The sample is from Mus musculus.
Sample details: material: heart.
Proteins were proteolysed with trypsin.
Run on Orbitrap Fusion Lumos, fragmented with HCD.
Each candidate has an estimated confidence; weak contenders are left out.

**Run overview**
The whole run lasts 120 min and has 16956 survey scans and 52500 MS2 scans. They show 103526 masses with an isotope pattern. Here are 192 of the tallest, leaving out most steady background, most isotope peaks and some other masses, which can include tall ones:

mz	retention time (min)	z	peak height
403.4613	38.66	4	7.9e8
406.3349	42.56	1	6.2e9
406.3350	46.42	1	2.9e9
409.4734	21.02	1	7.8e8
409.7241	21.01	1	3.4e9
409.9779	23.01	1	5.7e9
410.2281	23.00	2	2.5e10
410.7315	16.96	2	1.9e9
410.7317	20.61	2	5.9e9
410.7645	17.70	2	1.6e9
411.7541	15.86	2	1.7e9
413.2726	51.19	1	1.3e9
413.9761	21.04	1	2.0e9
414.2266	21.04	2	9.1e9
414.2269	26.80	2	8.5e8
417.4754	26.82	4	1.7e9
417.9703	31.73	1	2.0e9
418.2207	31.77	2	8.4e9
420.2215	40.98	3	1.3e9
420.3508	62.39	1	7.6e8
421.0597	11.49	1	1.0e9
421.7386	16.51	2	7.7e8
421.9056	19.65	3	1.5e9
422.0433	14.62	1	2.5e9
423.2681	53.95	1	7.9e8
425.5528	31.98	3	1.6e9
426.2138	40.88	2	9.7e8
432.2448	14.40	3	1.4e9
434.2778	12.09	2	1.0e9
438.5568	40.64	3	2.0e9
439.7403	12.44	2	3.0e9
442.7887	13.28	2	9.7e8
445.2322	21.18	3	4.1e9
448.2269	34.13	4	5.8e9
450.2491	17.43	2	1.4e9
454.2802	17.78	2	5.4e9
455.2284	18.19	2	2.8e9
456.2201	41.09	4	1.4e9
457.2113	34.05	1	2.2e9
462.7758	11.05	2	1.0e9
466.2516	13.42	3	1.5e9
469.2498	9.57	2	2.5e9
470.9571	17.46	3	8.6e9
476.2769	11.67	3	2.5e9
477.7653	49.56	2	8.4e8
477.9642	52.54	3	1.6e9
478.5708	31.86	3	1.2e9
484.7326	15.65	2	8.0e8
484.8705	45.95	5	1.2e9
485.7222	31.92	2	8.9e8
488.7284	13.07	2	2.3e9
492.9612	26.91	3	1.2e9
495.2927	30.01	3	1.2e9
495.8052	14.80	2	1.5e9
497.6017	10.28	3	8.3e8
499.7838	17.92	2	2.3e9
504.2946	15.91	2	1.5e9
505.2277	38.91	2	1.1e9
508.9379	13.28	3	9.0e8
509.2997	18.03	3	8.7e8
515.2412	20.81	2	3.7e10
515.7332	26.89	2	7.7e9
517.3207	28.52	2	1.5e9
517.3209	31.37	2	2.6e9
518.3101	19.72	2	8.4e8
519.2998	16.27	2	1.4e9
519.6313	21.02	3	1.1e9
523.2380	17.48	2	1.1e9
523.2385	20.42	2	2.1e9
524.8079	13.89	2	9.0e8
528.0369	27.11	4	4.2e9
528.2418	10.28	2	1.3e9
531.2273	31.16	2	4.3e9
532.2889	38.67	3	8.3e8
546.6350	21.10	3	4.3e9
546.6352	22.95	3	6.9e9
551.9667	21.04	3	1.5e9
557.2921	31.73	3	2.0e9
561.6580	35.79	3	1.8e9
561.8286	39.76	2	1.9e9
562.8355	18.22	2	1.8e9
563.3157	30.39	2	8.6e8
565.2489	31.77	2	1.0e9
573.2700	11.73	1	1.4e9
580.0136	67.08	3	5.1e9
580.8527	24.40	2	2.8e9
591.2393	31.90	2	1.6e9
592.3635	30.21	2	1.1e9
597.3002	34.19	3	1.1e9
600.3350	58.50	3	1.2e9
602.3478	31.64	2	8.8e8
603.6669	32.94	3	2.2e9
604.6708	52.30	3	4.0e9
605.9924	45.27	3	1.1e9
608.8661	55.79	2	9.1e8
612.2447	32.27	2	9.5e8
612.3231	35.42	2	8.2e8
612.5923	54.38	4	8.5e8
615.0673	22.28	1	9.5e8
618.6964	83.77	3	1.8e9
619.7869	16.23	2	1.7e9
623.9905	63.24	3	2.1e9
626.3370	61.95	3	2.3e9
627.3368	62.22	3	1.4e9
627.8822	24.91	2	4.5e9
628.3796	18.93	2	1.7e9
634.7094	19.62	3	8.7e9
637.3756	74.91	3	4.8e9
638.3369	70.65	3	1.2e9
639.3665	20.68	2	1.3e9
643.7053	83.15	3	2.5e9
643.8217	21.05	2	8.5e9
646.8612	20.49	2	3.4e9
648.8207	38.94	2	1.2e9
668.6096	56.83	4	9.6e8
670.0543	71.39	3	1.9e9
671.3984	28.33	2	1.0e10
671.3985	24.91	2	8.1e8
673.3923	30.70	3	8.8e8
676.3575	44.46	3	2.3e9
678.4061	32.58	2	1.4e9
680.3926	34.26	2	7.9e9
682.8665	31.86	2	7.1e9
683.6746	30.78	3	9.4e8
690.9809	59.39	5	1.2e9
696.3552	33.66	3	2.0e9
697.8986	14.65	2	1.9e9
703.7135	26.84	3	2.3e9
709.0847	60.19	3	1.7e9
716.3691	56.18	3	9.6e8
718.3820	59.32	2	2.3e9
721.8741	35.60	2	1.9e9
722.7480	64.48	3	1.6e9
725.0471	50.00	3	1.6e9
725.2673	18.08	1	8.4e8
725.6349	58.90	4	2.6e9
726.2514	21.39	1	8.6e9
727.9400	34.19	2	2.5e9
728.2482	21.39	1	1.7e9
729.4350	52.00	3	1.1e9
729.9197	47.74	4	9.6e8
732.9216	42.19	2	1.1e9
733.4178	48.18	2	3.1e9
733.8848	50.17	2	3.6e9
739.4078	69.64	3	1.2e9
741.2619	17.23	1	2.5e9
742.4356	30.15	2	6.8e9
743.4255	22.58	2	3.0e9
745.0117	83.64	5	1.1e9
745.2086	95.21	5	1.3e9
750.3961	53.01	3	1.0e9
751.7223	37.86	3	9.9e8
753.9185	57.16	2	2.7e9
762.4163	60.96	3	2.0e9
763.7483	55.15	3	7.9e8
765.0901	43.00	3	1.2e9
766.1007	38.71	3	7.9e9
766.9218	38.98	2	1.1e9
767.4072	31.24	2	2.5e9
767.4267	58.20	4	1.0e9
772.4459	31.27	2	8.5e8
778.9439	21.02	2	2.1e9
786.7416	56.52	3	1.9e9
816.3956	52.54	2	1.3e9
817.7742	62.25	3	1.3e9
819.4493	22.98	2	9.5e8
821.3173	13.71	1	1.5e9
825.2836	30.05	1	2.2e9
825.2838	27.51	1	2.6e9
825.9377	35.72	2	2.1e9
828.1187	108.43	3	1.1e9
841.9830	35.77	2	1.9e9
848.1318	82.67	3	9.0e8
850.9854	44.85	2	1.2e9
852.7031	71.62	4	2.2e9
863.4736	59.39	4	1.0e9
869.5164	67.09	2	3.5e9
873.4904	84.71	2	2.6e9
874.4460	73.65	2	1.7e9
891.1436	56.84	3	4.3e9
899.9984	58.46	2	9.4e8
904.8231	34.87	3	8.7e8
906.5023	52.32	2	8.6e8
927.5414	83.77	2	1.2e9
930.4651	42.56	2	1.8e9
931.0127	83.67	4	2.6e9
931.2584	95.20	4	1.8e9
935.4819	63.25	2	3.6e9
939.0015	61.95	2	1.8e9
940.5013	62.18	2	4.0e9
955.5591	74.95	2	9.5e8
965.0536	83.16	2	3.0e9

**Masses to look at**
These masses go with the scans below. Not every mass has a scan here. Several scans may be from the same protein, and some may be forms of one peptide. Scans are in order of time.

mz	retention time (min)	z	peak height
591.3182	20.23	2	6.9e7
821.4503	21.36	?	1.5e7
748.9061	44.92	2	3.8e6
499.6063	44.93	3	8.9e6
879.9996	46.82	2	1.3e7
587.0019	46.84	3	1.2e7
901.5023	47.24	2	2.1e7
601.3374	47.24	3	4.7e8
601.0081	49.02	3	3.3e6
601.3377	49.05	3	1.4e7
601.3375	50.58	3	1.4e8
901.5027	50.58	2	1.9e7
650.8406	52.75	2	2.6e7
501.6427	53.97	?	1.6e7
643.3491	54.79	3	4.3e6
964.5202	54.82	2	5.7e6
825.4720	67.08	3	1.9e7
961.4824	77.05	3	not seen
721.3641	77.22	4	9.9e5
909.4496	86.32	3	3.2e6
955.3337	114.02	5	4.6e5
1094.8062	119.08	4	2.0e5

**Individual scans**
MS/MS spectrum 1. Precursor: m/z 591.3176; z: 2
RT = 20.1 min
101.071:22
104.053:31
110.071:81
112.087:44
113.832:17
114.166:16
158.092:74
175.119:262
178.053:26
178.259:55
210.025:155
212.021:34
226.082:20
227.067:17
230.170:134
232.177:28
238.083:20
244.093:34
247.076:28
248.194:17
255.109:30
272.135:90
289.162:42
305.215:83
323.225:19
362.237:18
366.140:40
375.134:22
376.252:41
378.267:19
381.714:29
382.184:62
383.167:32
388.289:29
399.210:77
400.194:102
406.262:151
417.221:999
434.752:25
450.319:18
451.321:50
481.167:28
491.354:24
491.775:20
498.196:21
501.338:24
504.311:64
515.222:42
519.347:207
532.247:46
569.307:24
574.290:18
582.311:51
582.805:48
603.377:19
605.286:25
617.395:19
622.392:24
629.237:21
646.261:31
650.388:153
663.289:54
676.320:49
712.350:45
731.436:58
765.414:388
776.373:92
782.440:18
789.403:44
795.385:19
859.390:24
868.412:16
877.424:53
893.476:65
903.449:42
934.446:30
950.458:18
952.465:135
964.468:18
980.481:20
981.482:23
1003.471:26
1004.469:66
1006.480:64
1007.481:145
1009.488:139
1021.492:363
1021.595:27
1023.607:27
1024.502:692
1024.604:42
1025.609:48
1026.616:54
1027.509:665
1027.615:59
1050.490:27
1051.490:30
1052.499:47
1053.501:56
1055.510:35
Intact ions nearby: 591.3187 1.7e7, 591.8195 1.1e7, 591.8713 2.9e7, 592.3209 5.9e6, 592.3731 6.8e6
Suggested sequence: [TMTpro]-TIMDQNR (99%)
Fragment annotation: immonium Q (101.071); immonium M (104.053); immonium R-NH3 (112.087); y1-NH3 (158.092); y1 (175.119); y2-NH3 (272.135); y2 (289.162); tag ion (305.215); internal MDQ (375.134); a1 (378.267); y3-H2O (399.210); y3-NH3 (400.194); b1 (406.262); y3 (417.221); a2 (491.354); b2-H2O (501.338); y4-NH3 (515.222); b2 (519.347); y4 (532.247); precursor-H2O(2+) (582.311); precursor-NH3(2+) (582.805); a3 (622.392); y5-NH3 (646.261); b3 (650.388); y5 (663.289); b4 (765.414); y6 (776.373); b5 (893.476)

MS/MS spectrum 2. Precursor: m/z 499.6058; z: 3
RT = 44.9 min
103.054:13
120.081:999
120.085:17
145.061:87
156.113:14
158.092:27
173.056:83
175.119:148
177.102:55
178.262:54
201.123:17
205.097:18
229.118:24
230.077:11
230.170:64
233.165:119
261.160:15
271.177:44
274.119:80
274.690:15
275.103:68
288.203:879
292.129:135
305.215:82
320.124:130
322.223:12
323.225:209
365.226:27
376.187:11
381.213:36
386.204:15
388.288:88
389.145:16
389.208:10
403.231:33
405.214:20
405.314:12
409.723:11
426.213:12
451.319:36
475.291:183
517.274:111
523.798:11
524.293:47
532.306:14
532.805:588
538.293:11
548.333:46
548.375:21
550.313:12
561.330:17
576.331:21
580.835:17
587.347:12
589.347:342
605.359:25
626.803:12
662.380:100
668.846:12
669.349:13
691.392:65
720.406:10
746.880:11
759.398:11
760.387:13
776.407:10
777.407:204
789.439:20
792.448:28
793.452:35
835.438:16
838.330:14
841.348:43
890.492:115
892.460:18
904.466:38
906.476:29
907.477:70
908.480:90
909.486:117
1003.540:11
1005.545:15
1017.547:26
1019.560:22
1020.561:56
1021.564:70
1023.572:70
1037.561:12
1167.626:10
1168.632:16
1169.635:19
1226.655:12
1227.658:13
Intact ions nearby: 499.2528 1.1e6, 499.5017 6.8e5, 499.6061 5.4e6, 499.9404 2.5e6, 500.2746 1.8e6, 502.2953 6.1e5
Suggested sequence: DGFIDK[TMTpro]NDLR (99%)
Fragment annotation: immonium F (120.081); a2 (145.061); y1-NH3 (158.092); b2 (173.056); y1 (175.119); internal GF-CO (177.102); internal ID-CO (201.123); internal GF (205.097); internal ID (229.118); internal ND (230.077); internal FI-CO (233.165); internal FI (261.160); y2-NH3 (271.177); y2 (288.203); a3 (292.129); tag ion (305.215); b3 (320.124); internal FID (376.187); y3-NH3 (386.204); y3 (403.231); y5(2+) (475.291); y4 (517.274); y6-H2O(2+) (523.798); y6-NH3(2+) (524.293); y6(2+) (532.805); internal DK[TMTpro] (548.333); y7-NH3(2+) (580.835); y7(2+) (589.347); internal DK[TMTpro]N (662.380); y9(2+) (691.392); internal DK[TMTpro]ND (777.407)

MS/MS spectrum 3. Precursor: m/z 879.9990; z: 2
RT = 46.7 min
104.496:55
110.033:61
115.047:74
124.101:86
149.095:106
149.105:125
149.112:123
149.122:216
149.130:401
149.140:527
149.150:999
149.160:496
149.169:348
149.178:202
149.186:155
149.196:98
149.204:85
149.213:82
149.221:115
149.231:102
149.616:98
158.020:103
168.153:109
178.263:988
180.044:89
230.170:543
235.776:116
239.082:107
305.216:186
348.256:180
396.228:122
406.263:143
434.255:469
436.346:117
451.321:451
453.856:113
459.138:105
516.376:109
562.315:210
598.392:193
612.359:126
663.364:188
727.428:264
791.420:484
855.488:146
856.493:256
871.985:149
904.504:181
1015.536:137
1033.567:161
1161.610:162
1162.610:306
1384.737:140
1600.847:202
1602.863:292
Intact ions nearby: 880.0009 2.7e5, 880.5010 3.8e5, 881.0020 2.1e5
Suggested sequence: [TMTpro]-EQTQIQEFK[TMTpro] (99%)
Fragment annotation: tag ion (305.216); a1 (406.263); b1 (434.255); y1 (451.321); b2 (562.315); y2 (598.392); b3 (663.364); y3 (727.428); b4 (791.420); y4 (855.488); b5 (904.504); b6-NH3 (1015.536); b7 (1161.610)

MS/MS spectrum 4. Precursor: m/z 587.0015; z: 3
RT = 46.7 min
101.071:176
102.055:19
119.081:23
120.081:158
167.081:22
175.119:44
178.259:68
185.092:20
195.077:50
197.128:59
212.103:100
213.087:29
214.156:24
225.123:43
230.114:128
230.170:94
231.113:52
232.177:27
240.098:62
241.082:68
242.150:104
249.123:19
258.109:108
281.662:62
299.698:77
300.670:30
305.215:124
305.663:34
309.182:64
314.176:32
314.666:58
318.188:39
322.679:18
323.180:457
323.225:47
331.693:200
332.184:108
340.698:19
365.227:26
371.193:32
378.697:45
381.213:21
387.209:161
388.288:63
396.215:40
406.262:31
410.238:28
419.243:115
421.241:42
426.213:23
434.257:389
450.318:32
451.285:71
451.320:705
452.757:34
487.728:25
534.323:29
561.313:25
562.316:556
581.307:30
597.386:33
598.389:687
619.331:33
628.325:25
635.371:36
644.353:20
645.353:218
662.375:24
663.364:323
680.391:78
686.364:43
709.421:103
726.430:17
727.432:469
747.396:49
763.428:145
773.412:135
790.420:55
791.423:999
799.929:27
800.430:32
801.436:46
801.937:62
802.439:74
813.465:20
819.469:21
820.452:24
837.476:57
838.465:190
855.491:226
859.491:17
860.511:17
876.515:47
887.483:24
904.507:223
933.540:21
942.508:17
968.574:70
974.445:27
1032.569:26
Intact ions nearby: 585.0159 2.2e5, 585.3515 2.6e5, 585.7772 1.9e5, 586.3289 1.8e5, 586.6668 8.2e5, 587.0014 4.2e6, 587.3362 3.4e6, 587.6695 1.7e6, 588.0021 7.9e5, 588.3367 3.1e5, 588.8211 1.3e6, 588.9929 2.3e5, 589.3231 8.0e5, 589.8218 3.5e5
Same neutral mass as scan 3, at another charge and at about the same time. The peaks in common include that scan's b2, b3, b4, b5, y1, y2, y3 and y4.
Suggested sequence: [TMTpro]-EQTQIQEFK[TMTpro] (99%)
Fragment annotation: immonium Q (101.071); immonium E (102.055); immonium F (120.081); internal QT-H2O (212.103); internal QI-CO (214.156); internal QT (230.114); internal QE-H2O (240.098); internal QI (242.150); internal QE (258.109); y2(2+) (299.698); tag ion (305.215); internal IQE (371.193); a1 (406.262); y4-H2O(2+) (419.243); b1 (434.257); y1 (451.320); a2 (534.323); b2 (562.316); y2 (598.389); a3 (635.371); b3-H2O (645.353); b3 (663.364); y3-H2O (709.421); y3 (727.432); a4 (763.428); b4-H2O (773.412); b4 (791.423); y4-H2O (837.476); y4-NH3 (838.465); y4 (855.491); a5 (876.515); b5-NH3 (887.483); b5 (904.507); y5 (968.574); b6 (1032.569)

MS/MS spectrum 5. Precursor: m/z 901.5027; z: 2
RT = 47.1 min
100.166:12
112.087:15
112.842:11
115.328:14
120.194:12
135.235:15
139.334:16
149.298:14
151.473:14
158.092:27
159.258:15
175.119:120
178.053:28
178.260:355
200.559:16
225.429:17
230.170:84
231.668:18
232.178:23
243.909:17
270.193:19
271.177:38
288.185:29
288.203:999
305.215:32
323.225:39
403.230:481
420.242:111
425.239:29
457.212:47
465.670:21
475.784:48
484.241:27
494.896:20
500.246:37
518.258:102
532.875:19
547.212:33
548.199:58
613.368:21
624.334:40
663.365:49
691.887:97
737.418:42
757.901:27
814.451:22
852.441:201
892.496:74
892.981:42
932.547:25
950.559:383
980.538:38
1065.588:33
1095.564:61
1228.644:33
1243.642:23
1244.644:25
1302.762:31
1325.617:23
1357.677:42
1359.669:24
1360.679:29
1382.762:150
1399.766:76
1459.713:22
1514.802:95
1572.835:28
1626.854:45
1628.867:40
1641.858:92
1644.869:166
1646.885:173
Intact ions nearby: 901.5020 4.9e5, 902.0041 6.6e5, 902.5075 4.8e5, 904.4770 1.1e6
Against scan 2, this peptide measures about 305.20 Da heavier. The peaks in common include that scan's y1, y2 and y3.
Suggested sequence: [TMTpro]-DGFIDK[TMTpro]N[Deamidated]DLR (99%)
Fragment annotation: immonium R-NH3 (112.087); y1-NH3 (158.092); y1 (175.119); y2-H2O (270.193); y2-NH3 (271.177); y2 (288.203); tag ion (305.215); y3 (403.230); b1 (420.242); y5(2+) (475.784); y4-H2O (500.246); y4 (518.258); b3 (624.334); internal DK[TMTpro]N[Deamidated] (663.365); y9(2+) (691.887); b4 (737.418); b8(2+) (757.901); b9(2+) (814.451); b5 (852.441); precursor-H2O(2+) (892.496); precursor-NH3(2+) (892.981); y5-H2O (932.547); y5 (950.559); y6 (1065.588); y9 (1382.762); b7 (1399.766); b8 (1514.802)

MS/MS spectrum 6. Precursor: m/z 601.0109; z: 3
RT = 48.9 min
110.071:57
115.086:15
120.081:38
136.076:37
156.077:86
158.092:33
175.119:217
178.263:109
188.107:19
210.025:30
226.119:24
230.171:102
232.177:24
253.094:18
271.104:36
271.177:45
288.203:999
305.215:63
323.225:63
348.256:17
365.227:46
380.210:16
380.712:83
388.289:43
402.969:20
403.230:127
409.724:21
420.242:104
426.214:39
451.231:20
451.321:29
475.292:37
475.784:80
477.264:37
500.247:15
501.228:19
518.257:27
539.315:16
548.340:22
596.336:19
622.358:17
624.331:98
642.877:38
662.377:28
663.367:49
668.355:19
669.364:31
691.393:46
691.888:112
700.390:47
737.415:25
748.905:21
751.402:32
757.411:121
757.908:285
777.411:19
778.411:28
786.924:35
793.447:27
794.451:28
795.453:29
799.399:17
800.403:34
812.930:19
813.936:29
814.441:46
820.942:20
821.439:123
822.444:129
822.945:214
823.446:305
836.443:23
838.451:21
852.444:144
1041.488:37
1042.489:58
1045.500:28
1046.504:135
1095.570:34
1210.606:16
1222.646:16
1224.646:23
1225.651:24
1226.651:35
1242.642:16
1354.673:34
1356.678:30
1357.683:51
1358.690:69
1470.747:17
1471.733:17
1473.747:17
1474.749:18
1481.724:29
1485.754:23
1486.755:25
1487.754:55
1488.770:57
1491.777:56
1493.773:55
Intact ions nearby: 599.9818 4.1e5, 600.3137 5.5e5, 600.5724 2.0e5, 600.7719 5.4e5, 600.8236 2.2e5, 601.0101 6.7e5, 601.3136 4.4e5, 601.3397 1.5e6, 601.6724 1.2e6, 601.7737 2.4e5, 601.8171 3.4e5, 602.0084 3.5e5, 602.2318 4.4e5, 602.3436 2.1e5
Against scan 2, the neutral mass is about 304.22 Da heavier. The peaks in common include scan 2's y1, y2, y3, y5(2+) and y9(2+). Shifted by that mass: scan 2's b2 to 477.264, b3 to 624.331.
Suggested sequence: [TMTpro]-DGFIDK[TMTpro]NDLR (99%)
Fragment annotation: immonium F (120.081); y1-NH3 (158.092); y1 (175.119); y2-NH3 (271.177); y2 (288.203); tag ion (305.215); y3 (403.230); b1 (420.242); y5(2+) (475.292); b2 (477.264); y4-NH3 (500.247); a3 (596.336); b3 (624.331); b6(2+) (642.877); internal DK[TMTpro]N (662.377); y9(2+) (691.393); b4 (737.415); b8-NH3(2+) (748.905); b8(2+) (757.411); internal DK[TMTpro]ND (777.411); b5 (852.444)

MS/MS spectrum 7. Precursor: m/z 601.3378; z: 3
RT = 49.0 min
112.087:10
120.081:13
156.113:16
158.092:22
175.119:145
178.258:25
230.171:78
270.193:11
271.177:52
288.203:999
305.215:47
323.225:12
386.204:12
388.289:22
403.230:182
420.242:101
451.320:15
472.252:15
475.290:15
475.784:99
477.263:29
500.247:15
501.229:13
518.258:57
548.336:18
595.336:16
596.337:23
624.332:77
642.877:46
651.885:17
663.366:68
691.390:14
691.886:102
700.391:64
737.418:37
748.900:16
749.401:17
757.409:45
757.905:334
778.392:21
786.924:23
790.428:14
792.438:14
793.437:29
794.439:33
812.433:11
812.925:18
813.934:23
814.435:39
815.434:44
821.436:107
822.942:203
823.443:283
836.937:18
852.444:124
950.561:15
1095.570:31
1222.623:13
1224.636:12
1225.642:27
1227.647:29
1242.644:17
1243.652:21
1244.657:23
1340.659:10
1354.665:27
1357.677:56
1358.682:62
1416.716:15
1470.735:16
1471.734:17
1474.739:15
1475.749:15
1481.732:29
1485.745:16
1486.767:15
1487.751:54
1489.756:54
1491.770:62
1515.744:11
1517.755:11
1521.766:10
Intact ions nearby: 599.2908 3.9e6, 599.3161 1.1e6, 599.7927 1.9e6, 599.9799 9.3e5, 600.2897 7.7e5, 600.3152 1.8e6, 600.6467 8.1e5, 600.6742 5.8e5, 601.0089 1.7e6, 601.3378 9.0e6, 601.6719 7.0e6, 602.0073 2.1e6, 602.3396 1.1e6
The same neutral mass as scan 5, in a different charge state, but 2 min later. Recurring here: scan 5's b8(2+), y1, y2, y3, y4, y5, y5(2+) and y9(2+).
Suggested sequence: [TMTpro]-DGFIDK[TMTpro]N[Deamidated]DLR (99%)
Fragment annotation: immonium R-NH3 (112.087); immonium F (120.081); y1-NH3 (158.092); y1 (175.119); y2-H2O (270.193); y2-NH3 (271.177); y2 (288.203); tag ion (305.215); y3-NH3 (386.204); y3 (403.230); b1 (420.242); y5(2+) (475.784); b2 (477.263); y4-H2O (500.247); y4-NH3 (501.229); y4 (518.258); internal DK[TMTpro] (548.336); precursor-H2O(3+) (595.336); a3 (596.337); b3 (624.332); b6(2+) (642.877); internal DK[TMTpro]N[Deamidated] (663.366); b7-H2O(2+) (691.390); y9(2+) (691.886); b7(2+) (700.391); b4 (737.418); b8-H2O(2+) (748.900); b8-H2O(2+) isotope (749.401); b8(2+) (757.905); internal DK[TMTpro]N[Deamidated]D (778.392); b5 (852.444); y5 (950.561)

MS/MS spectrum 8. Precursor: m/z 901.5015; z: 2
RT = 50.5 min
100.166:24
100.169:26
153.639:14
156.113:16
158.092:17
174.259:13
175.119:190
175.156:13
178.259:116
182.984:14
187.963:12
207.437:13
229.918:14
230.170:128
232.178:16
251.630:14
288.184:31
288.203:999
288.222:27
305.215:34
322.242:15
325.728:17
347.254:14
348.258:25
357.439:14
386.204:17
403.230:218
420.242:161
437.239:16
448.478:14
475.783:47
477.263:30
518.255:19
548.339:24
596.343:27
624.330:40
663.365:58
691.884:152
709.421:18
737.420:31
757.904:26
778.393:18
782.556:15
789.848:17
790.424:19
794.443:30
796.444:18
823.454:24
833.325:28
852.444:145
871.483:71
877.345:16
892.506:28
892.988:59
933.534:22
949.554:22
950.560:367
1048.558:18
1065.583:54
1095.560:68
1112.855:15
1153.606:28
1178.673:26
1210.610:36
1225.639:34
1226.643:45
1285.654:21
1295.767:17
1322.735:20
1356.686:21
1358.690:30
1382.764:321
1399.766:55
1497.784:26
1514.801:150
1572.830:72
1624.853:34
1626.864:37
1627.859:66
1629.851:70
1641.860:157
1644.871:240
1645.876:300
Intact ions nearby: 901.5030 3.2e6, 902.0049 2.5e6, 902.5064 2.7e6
The same precursor as scan 5, but 3 min later. Shared peaks include scan 5's y2, y3, y4, y5, y5(2+), y6, y9 and y9(2+).
Suggested sequence: [TMTpro]-DGFIDK[TMTpro]N[Deamidated]DLR (99%)
Fragment annotation: y1-NH3 (158.092); y1 (175.119); y2 (288.203); tag ion (305.215); y3-NH3 (386.204); y3 (403.230); b1 (420.242); y5(2+) (475.783); b2 (477.263); y4 (518.255); internal DK[TMTpro] (548.339); a3 (596.343); b3 (624.330); y8(2+) (663.365); y9(2+) (691.884); a4 (709.421); b4 (737.420); b8(2+) (757.904); internal DK[TMTpro]N[Deamidated]D (778.393); b5 (852.444); precursor-H2O(2+) (892.506); precursor-NH3(2+) (892.988); y5-NH3 (933.534); y5 (950.560); y6-NH3 (1048.558); y6 (1065.583); y7 (1178.673); y9 (1382.764); b7 (1399.766); b8-NH3 (1497.784); b8 (1514.801)

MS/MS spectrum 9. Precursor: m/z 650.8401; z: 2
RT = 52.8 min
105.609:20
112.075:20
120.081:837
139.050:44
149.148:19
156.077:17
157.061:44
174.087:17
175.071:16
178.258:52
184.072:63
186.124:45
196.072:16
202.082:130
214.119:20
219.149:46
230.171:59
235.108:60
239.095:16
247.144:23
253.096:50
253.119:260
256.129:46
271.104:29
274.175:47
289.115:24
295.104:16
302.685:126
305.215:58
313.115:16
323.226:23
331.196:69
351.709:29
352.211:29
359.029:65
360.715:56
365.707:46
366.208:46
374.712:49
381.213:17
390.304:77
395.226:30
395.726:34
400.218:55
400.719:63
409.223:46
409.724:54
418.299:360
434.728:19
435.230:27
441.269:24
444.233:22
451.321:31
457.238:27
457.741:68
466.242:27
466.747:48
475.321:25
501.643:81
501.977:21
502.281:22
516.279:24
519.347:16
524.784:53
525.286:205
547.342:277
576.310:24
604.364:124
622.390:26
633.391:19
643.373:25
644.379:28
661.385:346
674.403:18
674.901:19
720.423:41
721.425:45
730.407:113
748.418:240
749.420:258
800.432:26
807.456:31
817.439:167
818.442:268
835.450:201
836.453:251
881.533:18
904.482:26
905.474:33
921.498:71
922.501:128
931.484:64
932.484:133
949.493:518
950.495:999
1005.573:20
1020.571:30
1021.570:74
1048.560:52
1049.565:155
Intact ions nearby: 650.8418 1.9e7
Suggested sequence: [TMTpro]-IEGGSSNVFS (99%)
Fragment annotation: immonium F (120.081); internal SS-H2O (157.061); internal SN-CO (174.087); internal SS (175.071); internal SN-H2O (184.072); internal NV-CO (186.124); internal SN (202.082); internal NV (214.119); internal VF-CO (219.149); y2-H2O (235.108); internal VF (247.144); y2 (253.119); internal SSN-H2O (271.104); internal SSN (289.115); tag ion (305.215); a1 (390.304); b1 (418.299); a2 (519.347); b2 (547.342); b3 (604.364); a4 (633.391); b4-H2O (643.373); b4 (661.385); a5 (720.423); b5-H2O (730.407); b5 (748.418); a6 (807.456); b6-H2O (817.439); b6 (835.450); a7 (921.498); b7-H2O (931.484); b7 (949.493); a8 (1020.571); b8 (1048.560)

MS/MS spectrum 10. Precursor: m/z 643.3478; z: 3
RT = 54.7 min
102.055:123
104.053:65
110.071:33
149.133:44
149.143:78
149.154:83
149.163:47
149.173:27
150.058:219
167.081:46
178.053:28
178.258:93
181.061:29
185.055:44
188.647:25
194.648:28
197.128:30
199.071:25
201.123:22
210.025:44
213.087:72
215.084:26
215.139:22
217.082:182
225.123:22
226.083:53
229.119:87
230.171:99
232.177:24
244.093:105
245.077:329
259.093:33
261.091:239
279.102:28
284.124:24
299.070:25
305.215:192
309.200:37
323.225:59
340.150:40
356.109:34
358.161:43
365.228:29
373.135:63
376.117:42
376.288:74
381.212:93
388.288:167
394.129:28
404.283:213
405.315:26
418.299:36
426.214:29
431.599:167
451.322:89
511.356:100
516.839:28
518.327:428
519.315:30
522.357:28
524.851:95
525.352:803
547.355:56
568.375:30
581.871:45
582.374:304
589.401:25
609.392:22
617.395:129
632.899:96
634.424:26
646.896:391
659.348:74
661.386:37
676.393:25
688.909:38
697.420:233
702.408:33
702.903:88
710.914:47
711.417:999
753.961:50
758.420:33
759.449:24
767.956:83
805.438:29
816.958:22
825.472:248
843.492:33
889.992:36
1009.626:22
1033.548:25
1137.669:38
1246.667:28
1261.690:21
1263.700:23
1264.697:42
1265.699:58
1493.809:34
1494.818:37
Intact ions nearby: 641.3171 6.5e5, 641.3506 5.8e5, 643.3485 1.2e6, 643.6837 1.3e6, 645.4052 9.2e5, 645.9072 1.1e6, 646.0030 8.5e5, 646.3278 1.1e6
Suggested sequence: [TMTpro]-VNVK[TMTpro]NEEIDEM (99%)
Fragment annotation: immonium E (102.055); immonium M (104.053); y1 (150.058); internal ID-CO (201.123); internal DE-CO (217.082); internal NE-H2O (226.083); internal ID (229.119); internal NE (244.093); internal DE (245.077); internal EE (259.093); y2-H2O (261.091); y2 (279.102); tag ion (305.215); internal EID-H2O (340.150); internal EID (358.161); internal NEE (373.135); y3-H2O (376.117); a1 (376.288); y3 (394.129); b1 (404.283); b4-NH3(2+) (516.839); b2 (518.327); b4(2+) (525.352); internal K[TMTpro]N (547.355); b5(2+) (582.374); a3 (589.401); b3 (617.395); b6(2+) (646.896); internal K[TMTpro]NE (676.393); b7-H2O(2+) (702.408); b7-NH3(2+) (702.903); b7(2+) (711.417); b8-NH3(2+) (759.449); b8(2+) (767.956); internal K[TMTpro]NEE (805.438); b9-NH3(2+) (816.958); b9(2+) (825.472); b10(2+) (889.992)

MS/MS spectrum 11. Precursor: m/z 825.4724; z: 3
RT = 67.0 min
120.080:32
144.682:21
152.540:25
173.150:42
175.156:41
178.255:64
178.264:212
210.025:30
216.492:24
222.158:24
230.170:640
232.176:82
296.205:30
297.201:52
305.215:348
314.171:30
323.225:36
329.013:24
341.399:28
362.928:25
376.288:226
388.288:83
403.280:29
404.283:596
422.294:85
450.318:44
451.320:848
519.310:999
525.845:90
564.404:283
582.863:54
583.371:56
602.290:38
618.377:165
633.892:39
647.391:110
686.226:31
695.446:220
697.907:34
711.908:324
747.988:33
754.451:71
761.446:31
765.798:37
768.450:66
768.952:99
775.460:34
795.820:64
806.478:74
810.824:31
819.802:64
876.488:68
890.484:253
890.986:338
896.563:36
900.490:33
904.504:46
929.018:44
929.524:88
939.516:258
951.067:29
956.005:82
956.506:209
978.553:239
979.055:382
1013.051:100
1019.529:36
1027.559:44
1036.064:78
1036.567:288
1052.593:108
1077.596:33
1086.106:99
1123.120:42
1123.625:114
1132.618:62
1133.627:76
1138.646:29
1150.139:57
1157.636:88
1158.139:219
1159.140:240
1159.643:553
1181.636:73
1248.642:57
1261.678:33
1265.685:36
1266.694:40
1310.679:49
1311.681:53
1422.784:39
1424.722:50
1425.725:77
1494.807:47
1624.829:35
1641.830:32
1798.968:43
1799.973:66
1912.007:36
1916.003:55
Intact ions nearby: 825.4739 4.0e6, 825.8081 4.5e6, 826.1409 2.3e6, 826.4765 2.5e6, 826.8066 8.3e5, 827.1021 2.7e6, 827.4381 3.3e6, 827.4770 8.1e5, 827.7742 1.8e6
Suggested sequence: [TMTpro]-VN[Deamidated]VK[TMTpro]NEEIDEMIK[TMTpro] (99%)
Fragment annotation: tag ion (305.215); a1 (376.288); b1 (404.283); y1 (451.320); b2 (519.310); b4(2+) (525.845); y2 (564.404); b5(2+) (582.863); b5(2+) isotope (583.371); b3 (618.377); b6(2+) (647.391); y3 (695.446); b7(2+) (711.908); internal N[Deamidated]VK[TMTpro]N (761.446); b8(2+) (768.450); b8(2+) isotope (768.952); internal VK[TMTpro]NE (775.460); y4-H2O (806.478); precursor-NH3(3+) (819.802); b10(2+) (890.484); b10(2+) isotope (890.986); y10(2+) (929.018); y10(2+) isotope (929.524); y5 (939.516); b11(2+) (956.005); y11(2+) (978.553); y11(2+) isotope (979.055); y12-NH3(2+) (1027.559); y12(2+) (1036.064); y6 (1052.593); y7 (1181.636); y8 (1310.679); y8 isotope (1311.681); y9 (1424.722); y9 isotope (1425.725)

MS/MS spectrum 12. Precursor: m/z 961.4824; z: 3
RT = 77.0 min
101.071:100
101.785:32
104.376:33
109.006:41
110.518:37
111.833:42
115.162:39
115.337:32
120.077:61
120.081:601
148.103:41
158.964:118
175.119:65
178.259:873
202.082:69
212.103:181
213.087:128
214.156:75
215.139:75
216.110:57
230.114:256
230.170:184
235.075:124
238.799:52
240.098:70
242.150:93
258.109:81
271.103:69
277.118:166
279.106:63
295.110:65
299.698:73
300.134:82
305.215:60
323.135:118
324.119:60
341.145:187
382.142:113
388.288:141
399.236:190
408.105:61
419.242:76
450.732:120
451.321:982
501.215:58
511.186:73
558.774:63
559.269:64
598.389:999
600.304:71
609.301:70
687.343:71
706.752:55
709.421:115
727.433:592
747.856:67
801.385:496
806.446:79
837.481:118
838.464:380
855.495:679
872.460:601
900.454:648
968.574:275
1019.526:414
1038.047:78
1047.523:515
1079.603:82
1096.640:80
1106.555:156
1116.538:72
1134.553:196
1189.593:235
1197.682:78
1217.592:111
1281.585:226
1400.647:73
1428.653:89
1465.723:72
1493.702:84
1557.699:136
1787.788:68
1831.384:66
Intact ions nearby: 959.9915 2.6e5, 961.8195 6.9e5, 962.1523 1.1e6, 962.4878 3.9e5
Against scan 3, the neutral mass is about 1123.44 Da heavier. The peaks in common include that scan's y1, y2, y3 and y4. Shifted by that mass: scan 3's b1 to 1557.699 (b14 here).
Suggested sequence: RIEGGSSNVFSM[Oxidation]FEQTQIQEFK[TMTpro] (99%)
Fragment annotation: immonium Q (101.071); immonium F (120.081); internal SN (202.082); internal QT-H2O (212.103); internal QI-CO (214.156); internal QT (230.114); internal SM[Oxidation] (235.075); internal EQ-H2O (240.098); internal QI (242.150); internal EQ (258.109); internal FE (277.118); internal M[Oxidation]F (295.110); y2(2+) (299.698); tag ion (305.215); internal FSM[Oxidation] (382.142); b3 (399.236); y4-H2O(2+) (419.242); b9(2+) (450.732); y1 (451.321); internal SM[Oxidation]FE (511.186); b11-H2O(2+) (558.774); b11-NH3(2+) (559.269); y2 (598.389); b7 (687.343); y3-H2O (709.421); y3 (727.433); b8 (801.385); y4-H2O (837.481); y4-NH3 (838.464); y4 (855.495); a9 (872.460); b9 (900.454); y5 (968.574); a10 (1019.526); b10 (1047.523); y6-NH3 (1079.603); y6 (1096.640); a11 (1106.555); b11-H2O (1116.538); b11 (1134.553); y7 (1197.682); b12-CH4SO (1217.592); b12 (1281.585); b13 (1428.653); b14-CH4SO (1493.702); b14 (1557.699)

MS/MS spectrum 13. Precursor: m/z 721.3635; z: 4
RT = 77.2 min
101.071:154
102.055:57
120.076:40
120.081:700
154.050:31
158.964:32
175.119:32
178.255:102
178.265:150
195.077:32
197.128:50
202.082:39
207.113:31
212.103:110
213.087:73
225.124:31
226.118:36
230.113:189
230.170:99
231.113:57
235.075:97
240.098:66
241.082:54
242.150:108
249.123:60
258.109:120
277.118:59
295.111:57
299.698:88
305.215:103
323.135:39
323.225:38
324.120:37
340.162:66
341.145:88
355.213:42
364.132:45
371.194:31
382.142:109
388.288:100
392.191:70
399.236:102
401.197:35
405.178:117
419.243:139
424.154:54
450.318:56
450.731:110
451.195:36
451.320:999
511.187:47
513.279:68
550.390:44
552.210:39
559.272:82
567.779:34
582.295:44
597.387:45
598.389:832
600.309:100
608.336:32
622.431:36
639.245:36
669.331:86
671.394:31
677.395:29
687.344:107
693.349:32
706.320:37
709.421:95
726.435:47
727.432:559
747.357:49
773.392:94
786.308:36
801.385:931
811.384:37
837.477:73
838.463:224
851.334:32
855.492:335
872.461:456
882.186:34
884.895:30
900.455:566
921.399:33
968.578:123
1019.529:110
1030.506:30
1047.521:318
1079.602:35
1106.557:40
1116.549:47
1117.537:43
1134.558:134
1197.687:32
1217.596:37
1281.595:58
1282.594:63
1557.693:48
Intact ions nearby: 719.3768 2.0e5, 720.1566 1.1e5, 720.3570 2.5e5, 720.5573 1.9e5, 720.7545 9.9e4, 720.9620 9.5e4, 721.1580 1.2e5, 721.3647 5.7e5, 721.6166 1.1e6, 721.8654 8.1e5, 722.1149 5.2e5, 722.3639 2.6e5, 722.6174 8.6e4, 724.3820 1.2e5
The same neutral mass as scan 12, in a different charge state and at about the same time. The peaks in common include scan 12's b14, y1, y2, y2(2+), y3, y4, y5 and y7.
Suggested sequence: RIEGGSSNVFSM[Oxidation]FEQTQIQEFK[TMTpro] (99%)
Fragment annotation: immonium Q (101.071); immonium E (102.055); immonium F (120.081); internal SN (202.082); internal QT-H2O (212.103); internal QT (230.113); internal SM[Oxidation] (235.075); internal EQ-H2O (240.098); internal QI (242.150); internal FE-CO (249.123); internal EQ (258.109); internal FE (277.118); internal M[Oxidation]F (295.111); y2(2+) (299.698); tag ion (305.215); y3-H2O(2+) (355.213); internal FSM[Oxidation]-H2O (364.132); internal IQE (371.194); internal FSM[Oxidation] (382.142); b8-H2O(2+) (392.191); b3 (399.236); b8(2+) (401.197); internal FEQ (405.178); y4-H2O(2+) (419.243); internal M[Oxidation]FE (424.154); b9(2+) (450.731); y1 (451.320); internal SM[Oxidation]FE (511.187); b5 (513.279); internal M[Oxidation]FEQ (552.210); b11-NH3(2+) (559.272); b11(2+) (567.779); b6-H2O (582.295); y2 (598.389); b6 (600.309); b7-H2O (669.331); b7 (687.344); b13-NH3(2+) (706.320); y3-H2O (709.421); y3 (727.432); a8 (773.392); b8 (801.385); y4-H2O (837.477); y4-NH3 (838.463); y4 (855.492); a9 (872.461); b16-H2O(2+) (884.895); b9 (900.455); y5 (968.578); a10 (1019.529); b10-NH3 (1030.506); b10 (1047.521); y6-NH3 (1079.602); a11 (1106.557); b11-H2O (1116.549); b11-NH3 (1117.537); b11 (1134.558); y7 (1197.687); b12-CH4SO (1217.596); b12 (1281.595); b12 isotope (1282.594); b14 (1557.693)

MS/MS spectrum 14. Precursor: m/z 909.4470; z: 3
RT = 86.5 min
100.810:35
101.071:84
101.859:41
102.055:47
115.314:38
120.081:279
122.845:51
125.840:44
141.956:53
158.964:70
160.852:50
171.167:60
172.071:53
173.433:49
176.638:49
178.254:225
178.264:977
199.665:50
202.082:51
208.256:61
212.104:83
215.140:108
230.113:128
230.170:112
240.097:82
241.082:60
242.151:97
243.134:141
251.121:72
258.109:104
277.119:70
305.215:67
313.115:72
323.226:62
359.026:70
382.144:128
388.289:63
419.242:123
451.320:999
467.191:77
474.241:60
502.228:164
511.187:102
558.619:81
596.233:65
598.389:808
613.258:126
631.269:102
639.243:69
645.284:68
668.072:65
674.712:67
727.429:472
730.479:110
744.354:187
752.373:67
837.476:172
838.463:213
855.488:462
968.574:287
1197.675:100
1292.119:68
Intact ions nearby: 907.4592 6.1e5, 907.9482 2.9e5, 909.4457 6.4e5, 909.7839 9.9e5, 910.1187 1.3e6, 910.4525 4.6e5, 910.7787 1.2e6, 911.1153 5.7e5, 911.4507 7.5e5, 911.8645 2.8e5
Compared with scan 13, this peptide measures about 156.11 Da lighter. Recurring here: scan 13's y1, y2, y3, y4, y5 and y7. Shifted by that mass: scan 13's b3 to 243.134 (b2 here), b8 to 645.284 (b7 here), b9 to 744.354 (b8 here).
Suggested sequence: IEGGSSNVFSM[Oxidation]FEQTQIQEFK[TMTpro] (90%)
Fragment annotation: immonium Q (101.071); immonium E (102.055); immonium F (120.081); internal SN (202.082); internal QT-H2O (212.104); a2 (215.140); internal QT (230.113); internal EQ-H2O (240.097); internal QI (242.151); b2 (243.134); internal EQ (258.109); internal FE (277.119); tag ion (305.215); internal FSM[Oxidation] (382.144); y4-H2O(2+) (419.242); y1 (451.320); internal SM[Oxidation]FE (511.187); y2 (598.389); b7 (645.284); y3 (727.429); b8 (744.354); y4-H2O (837.476); y4-NH3 (838.463); y4 (855.488); y5 (968.574); y7 (1197.675)

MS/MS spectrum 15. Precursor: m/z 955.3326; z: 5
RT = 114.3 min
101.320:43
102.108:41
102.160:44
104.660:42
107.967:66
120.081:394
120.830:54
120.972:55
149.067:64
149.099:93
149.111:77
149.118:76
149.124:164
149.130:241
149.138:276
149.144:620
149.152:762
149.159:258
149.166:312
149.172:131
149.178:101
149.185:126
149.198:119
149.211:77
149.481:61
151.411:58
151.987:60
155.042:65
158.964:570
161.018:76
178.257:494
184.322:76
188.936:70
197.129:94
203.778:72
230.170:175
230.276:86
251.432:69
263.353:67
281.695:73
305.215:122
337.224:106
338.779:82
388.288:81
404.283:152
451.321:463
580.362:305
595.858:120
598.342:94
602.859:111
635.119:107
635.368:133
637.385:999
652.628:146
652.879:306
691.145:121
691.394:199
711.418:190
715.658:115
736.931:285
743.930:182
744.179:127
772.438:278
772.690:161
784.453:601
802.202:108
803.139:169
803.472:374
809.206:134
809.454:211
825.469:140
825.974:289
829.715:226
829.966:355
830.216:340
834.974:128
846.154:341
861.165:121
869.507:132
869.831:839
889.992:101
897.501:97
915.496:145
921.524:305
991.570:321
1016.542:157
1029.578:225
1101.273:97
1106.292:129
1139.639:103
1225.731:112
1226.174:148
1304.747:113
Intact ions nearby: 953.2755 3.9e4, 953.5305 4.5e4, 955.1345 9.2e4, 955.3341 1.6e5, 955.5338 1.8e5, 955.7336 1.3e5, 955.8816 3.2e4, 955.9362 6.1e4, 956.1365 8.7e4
Relative to scan 10, this peptide measures about 2844.61 Da heavier. The peaks in common include scan 10's b1, b7(2+), b9(2+) and b10(2+).
Suggested sequence: [TMTpro]-VNVK[TMTpro]NEEIDEM[Oxidation]IK[TMTpro]EAPGPINFTVFLTMFGEK[TMTpro] (90%)
Fragment annotation: immonium F (120.081); tag ion (305.215); b1 (404.283); y1 (451.321); y2 (580.362); y3 (637.385); b7(2+) (711.418); y4 (784.453); b9(2+) (825.469); b10(2+) (889.992); y5 (915.496); y6 (1016.542)

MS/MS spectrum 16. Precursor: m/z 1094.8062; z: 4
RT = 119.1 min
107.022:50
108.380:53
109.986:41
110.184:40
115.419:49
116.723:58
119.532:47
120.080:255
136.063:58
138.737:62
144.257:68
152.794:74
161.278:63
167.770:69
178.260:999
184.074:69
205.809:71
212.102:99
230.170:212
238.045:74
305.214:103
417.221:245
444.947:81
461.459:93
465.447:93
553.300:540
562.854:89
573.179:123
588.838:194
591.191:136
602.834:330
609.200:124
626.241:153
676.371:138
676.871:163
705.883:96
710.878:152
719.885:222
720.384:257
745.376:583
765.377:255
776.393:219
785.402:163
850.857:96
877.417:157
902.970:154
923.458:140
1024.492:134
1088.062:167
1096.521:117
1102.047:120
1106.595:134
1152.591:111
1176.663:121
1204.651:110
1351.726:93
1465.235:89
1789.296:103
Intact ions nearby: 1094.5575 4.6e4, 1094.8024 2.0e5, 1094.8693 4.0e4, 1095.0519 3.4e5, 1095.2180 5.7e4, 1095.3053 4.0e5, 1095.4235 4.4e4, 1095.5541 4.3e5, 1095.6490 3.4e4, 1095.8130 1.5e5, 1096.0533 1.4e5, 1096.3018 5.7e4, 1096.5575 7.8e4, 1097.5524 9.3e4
Suggested sequence: [TMTpro]-RIEGGSSNVFSMFEQTQIQEFK[TMTpro]EAFTIMDQNR (90%)
Fragment annotation: immonium F (120.080); tag ion (305.214); y3 (417.221); b8(2+) (553.300); b9(2+) (602.834); b10(2+) (676.371); b10(2+) isotope (676.871); b11-H2O(2+) (710.878); b11(2+) (719.885); b11(2+) isotope (720.384); b12-H2O(2+) (776.393); b12(2+) (785.402); y7 (877.417); b14(2+) (923.458); y8 (1024.492); b17(2+) (1102.047); a9 (1176.663); b9 (1204.651); b10 (1351.726)

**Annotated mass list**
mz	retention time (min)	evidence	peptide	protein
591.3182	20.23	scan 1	[TMTpro]-TIMDQNR	Myl2 (or a close relative)
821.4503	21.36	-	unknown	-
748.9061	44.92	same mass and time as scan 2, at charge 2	DGFIDK[TMTpro]NDLR	Myl2
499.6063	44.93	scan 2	DGFIDK[TMTpro]NDLR	Myl2
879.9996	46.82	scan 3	[TMTpro]-EQTQIQEFK[TMTpro]	Myl2
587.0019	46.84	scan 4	[TMTpro]-EQTQIQEFK[TMTpro]	Myl2
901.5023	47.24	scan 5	[TMTpro]-DGFIDK[TMTpro]N[Deamidated]DLR	Myl2
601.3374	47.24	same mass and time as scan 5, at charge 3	[TMTpro]-DGFIDK[TMTpro]N[Deamidated]DLR	Myl2
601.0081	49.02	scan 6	[TMTpro]-DGFIDK[TMTpro]NDLR	Myl2
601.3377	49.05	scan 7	[TMTpro]-DGFIDK[TMTpro]N[Deamidated]DLR	Myl2
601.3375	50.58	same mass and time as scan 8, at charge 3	[TMTpro]-DGFIDK[TMTpro]N[Deamidated]DLR	Myl2
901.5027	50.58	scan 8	[TMTpro]-DGFIDK[TMTpro]N[Deamidated]DLR	Myl2
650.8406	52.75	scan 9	[TMTpro]-IEGGSSNVFS	Myl2
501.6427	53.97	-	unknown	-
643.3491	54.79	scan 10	[TMTpro]-VNVK[TMTpro]NEEIDEM	Myl2
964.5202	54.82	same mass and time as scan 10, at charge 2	[TMTpro]-VNVK[TMTpro]NEEIDEM	Myl2
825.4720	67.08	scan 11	[TMTpro]-VN[Deamidated]VK[TMTpro]NEEIDEMIK[TMTpro]	Myl2
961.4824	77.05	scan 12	RIEGGSSNVFSM[Oxidation]FEQTQIQEFK[TMTpro]	Myl2
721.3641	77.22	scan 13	RIEGGSSNVFSM[Oxidation]FEQTQIQEFK[TMTpro]	Myl2
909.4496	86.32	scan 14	IEGGSSNVFSM[Oxidation]FEQTQIQEFK[TMTpro]	Myl2
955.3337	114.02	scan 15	[TMTpro]-VNVK[TMTpro]NEEIDEM[Oxidation]IK[TMTpro]EAPGPINFTVFLTMFGEK[TMTpro]	Myl2
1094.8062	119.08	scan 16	[TMTpro]-RIEGGSSNVFSMFEQTQIQEFK[TMTpro]EAFTIMDQNR	Myl2

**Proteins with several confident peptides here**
- Scans 1, 2, 3, 4, 5, 6, 7, 8, 9, 10, 11, 12, 13, 14, 15 and 16: 10 peptides of Myosin regulatory light chain 2, ventricular/cardiac muscle isoform (Myl2, P51667). These scans cover residues 9-50 and 59-89 of its 166 residues. 1 of the peptides could also come from a close relative.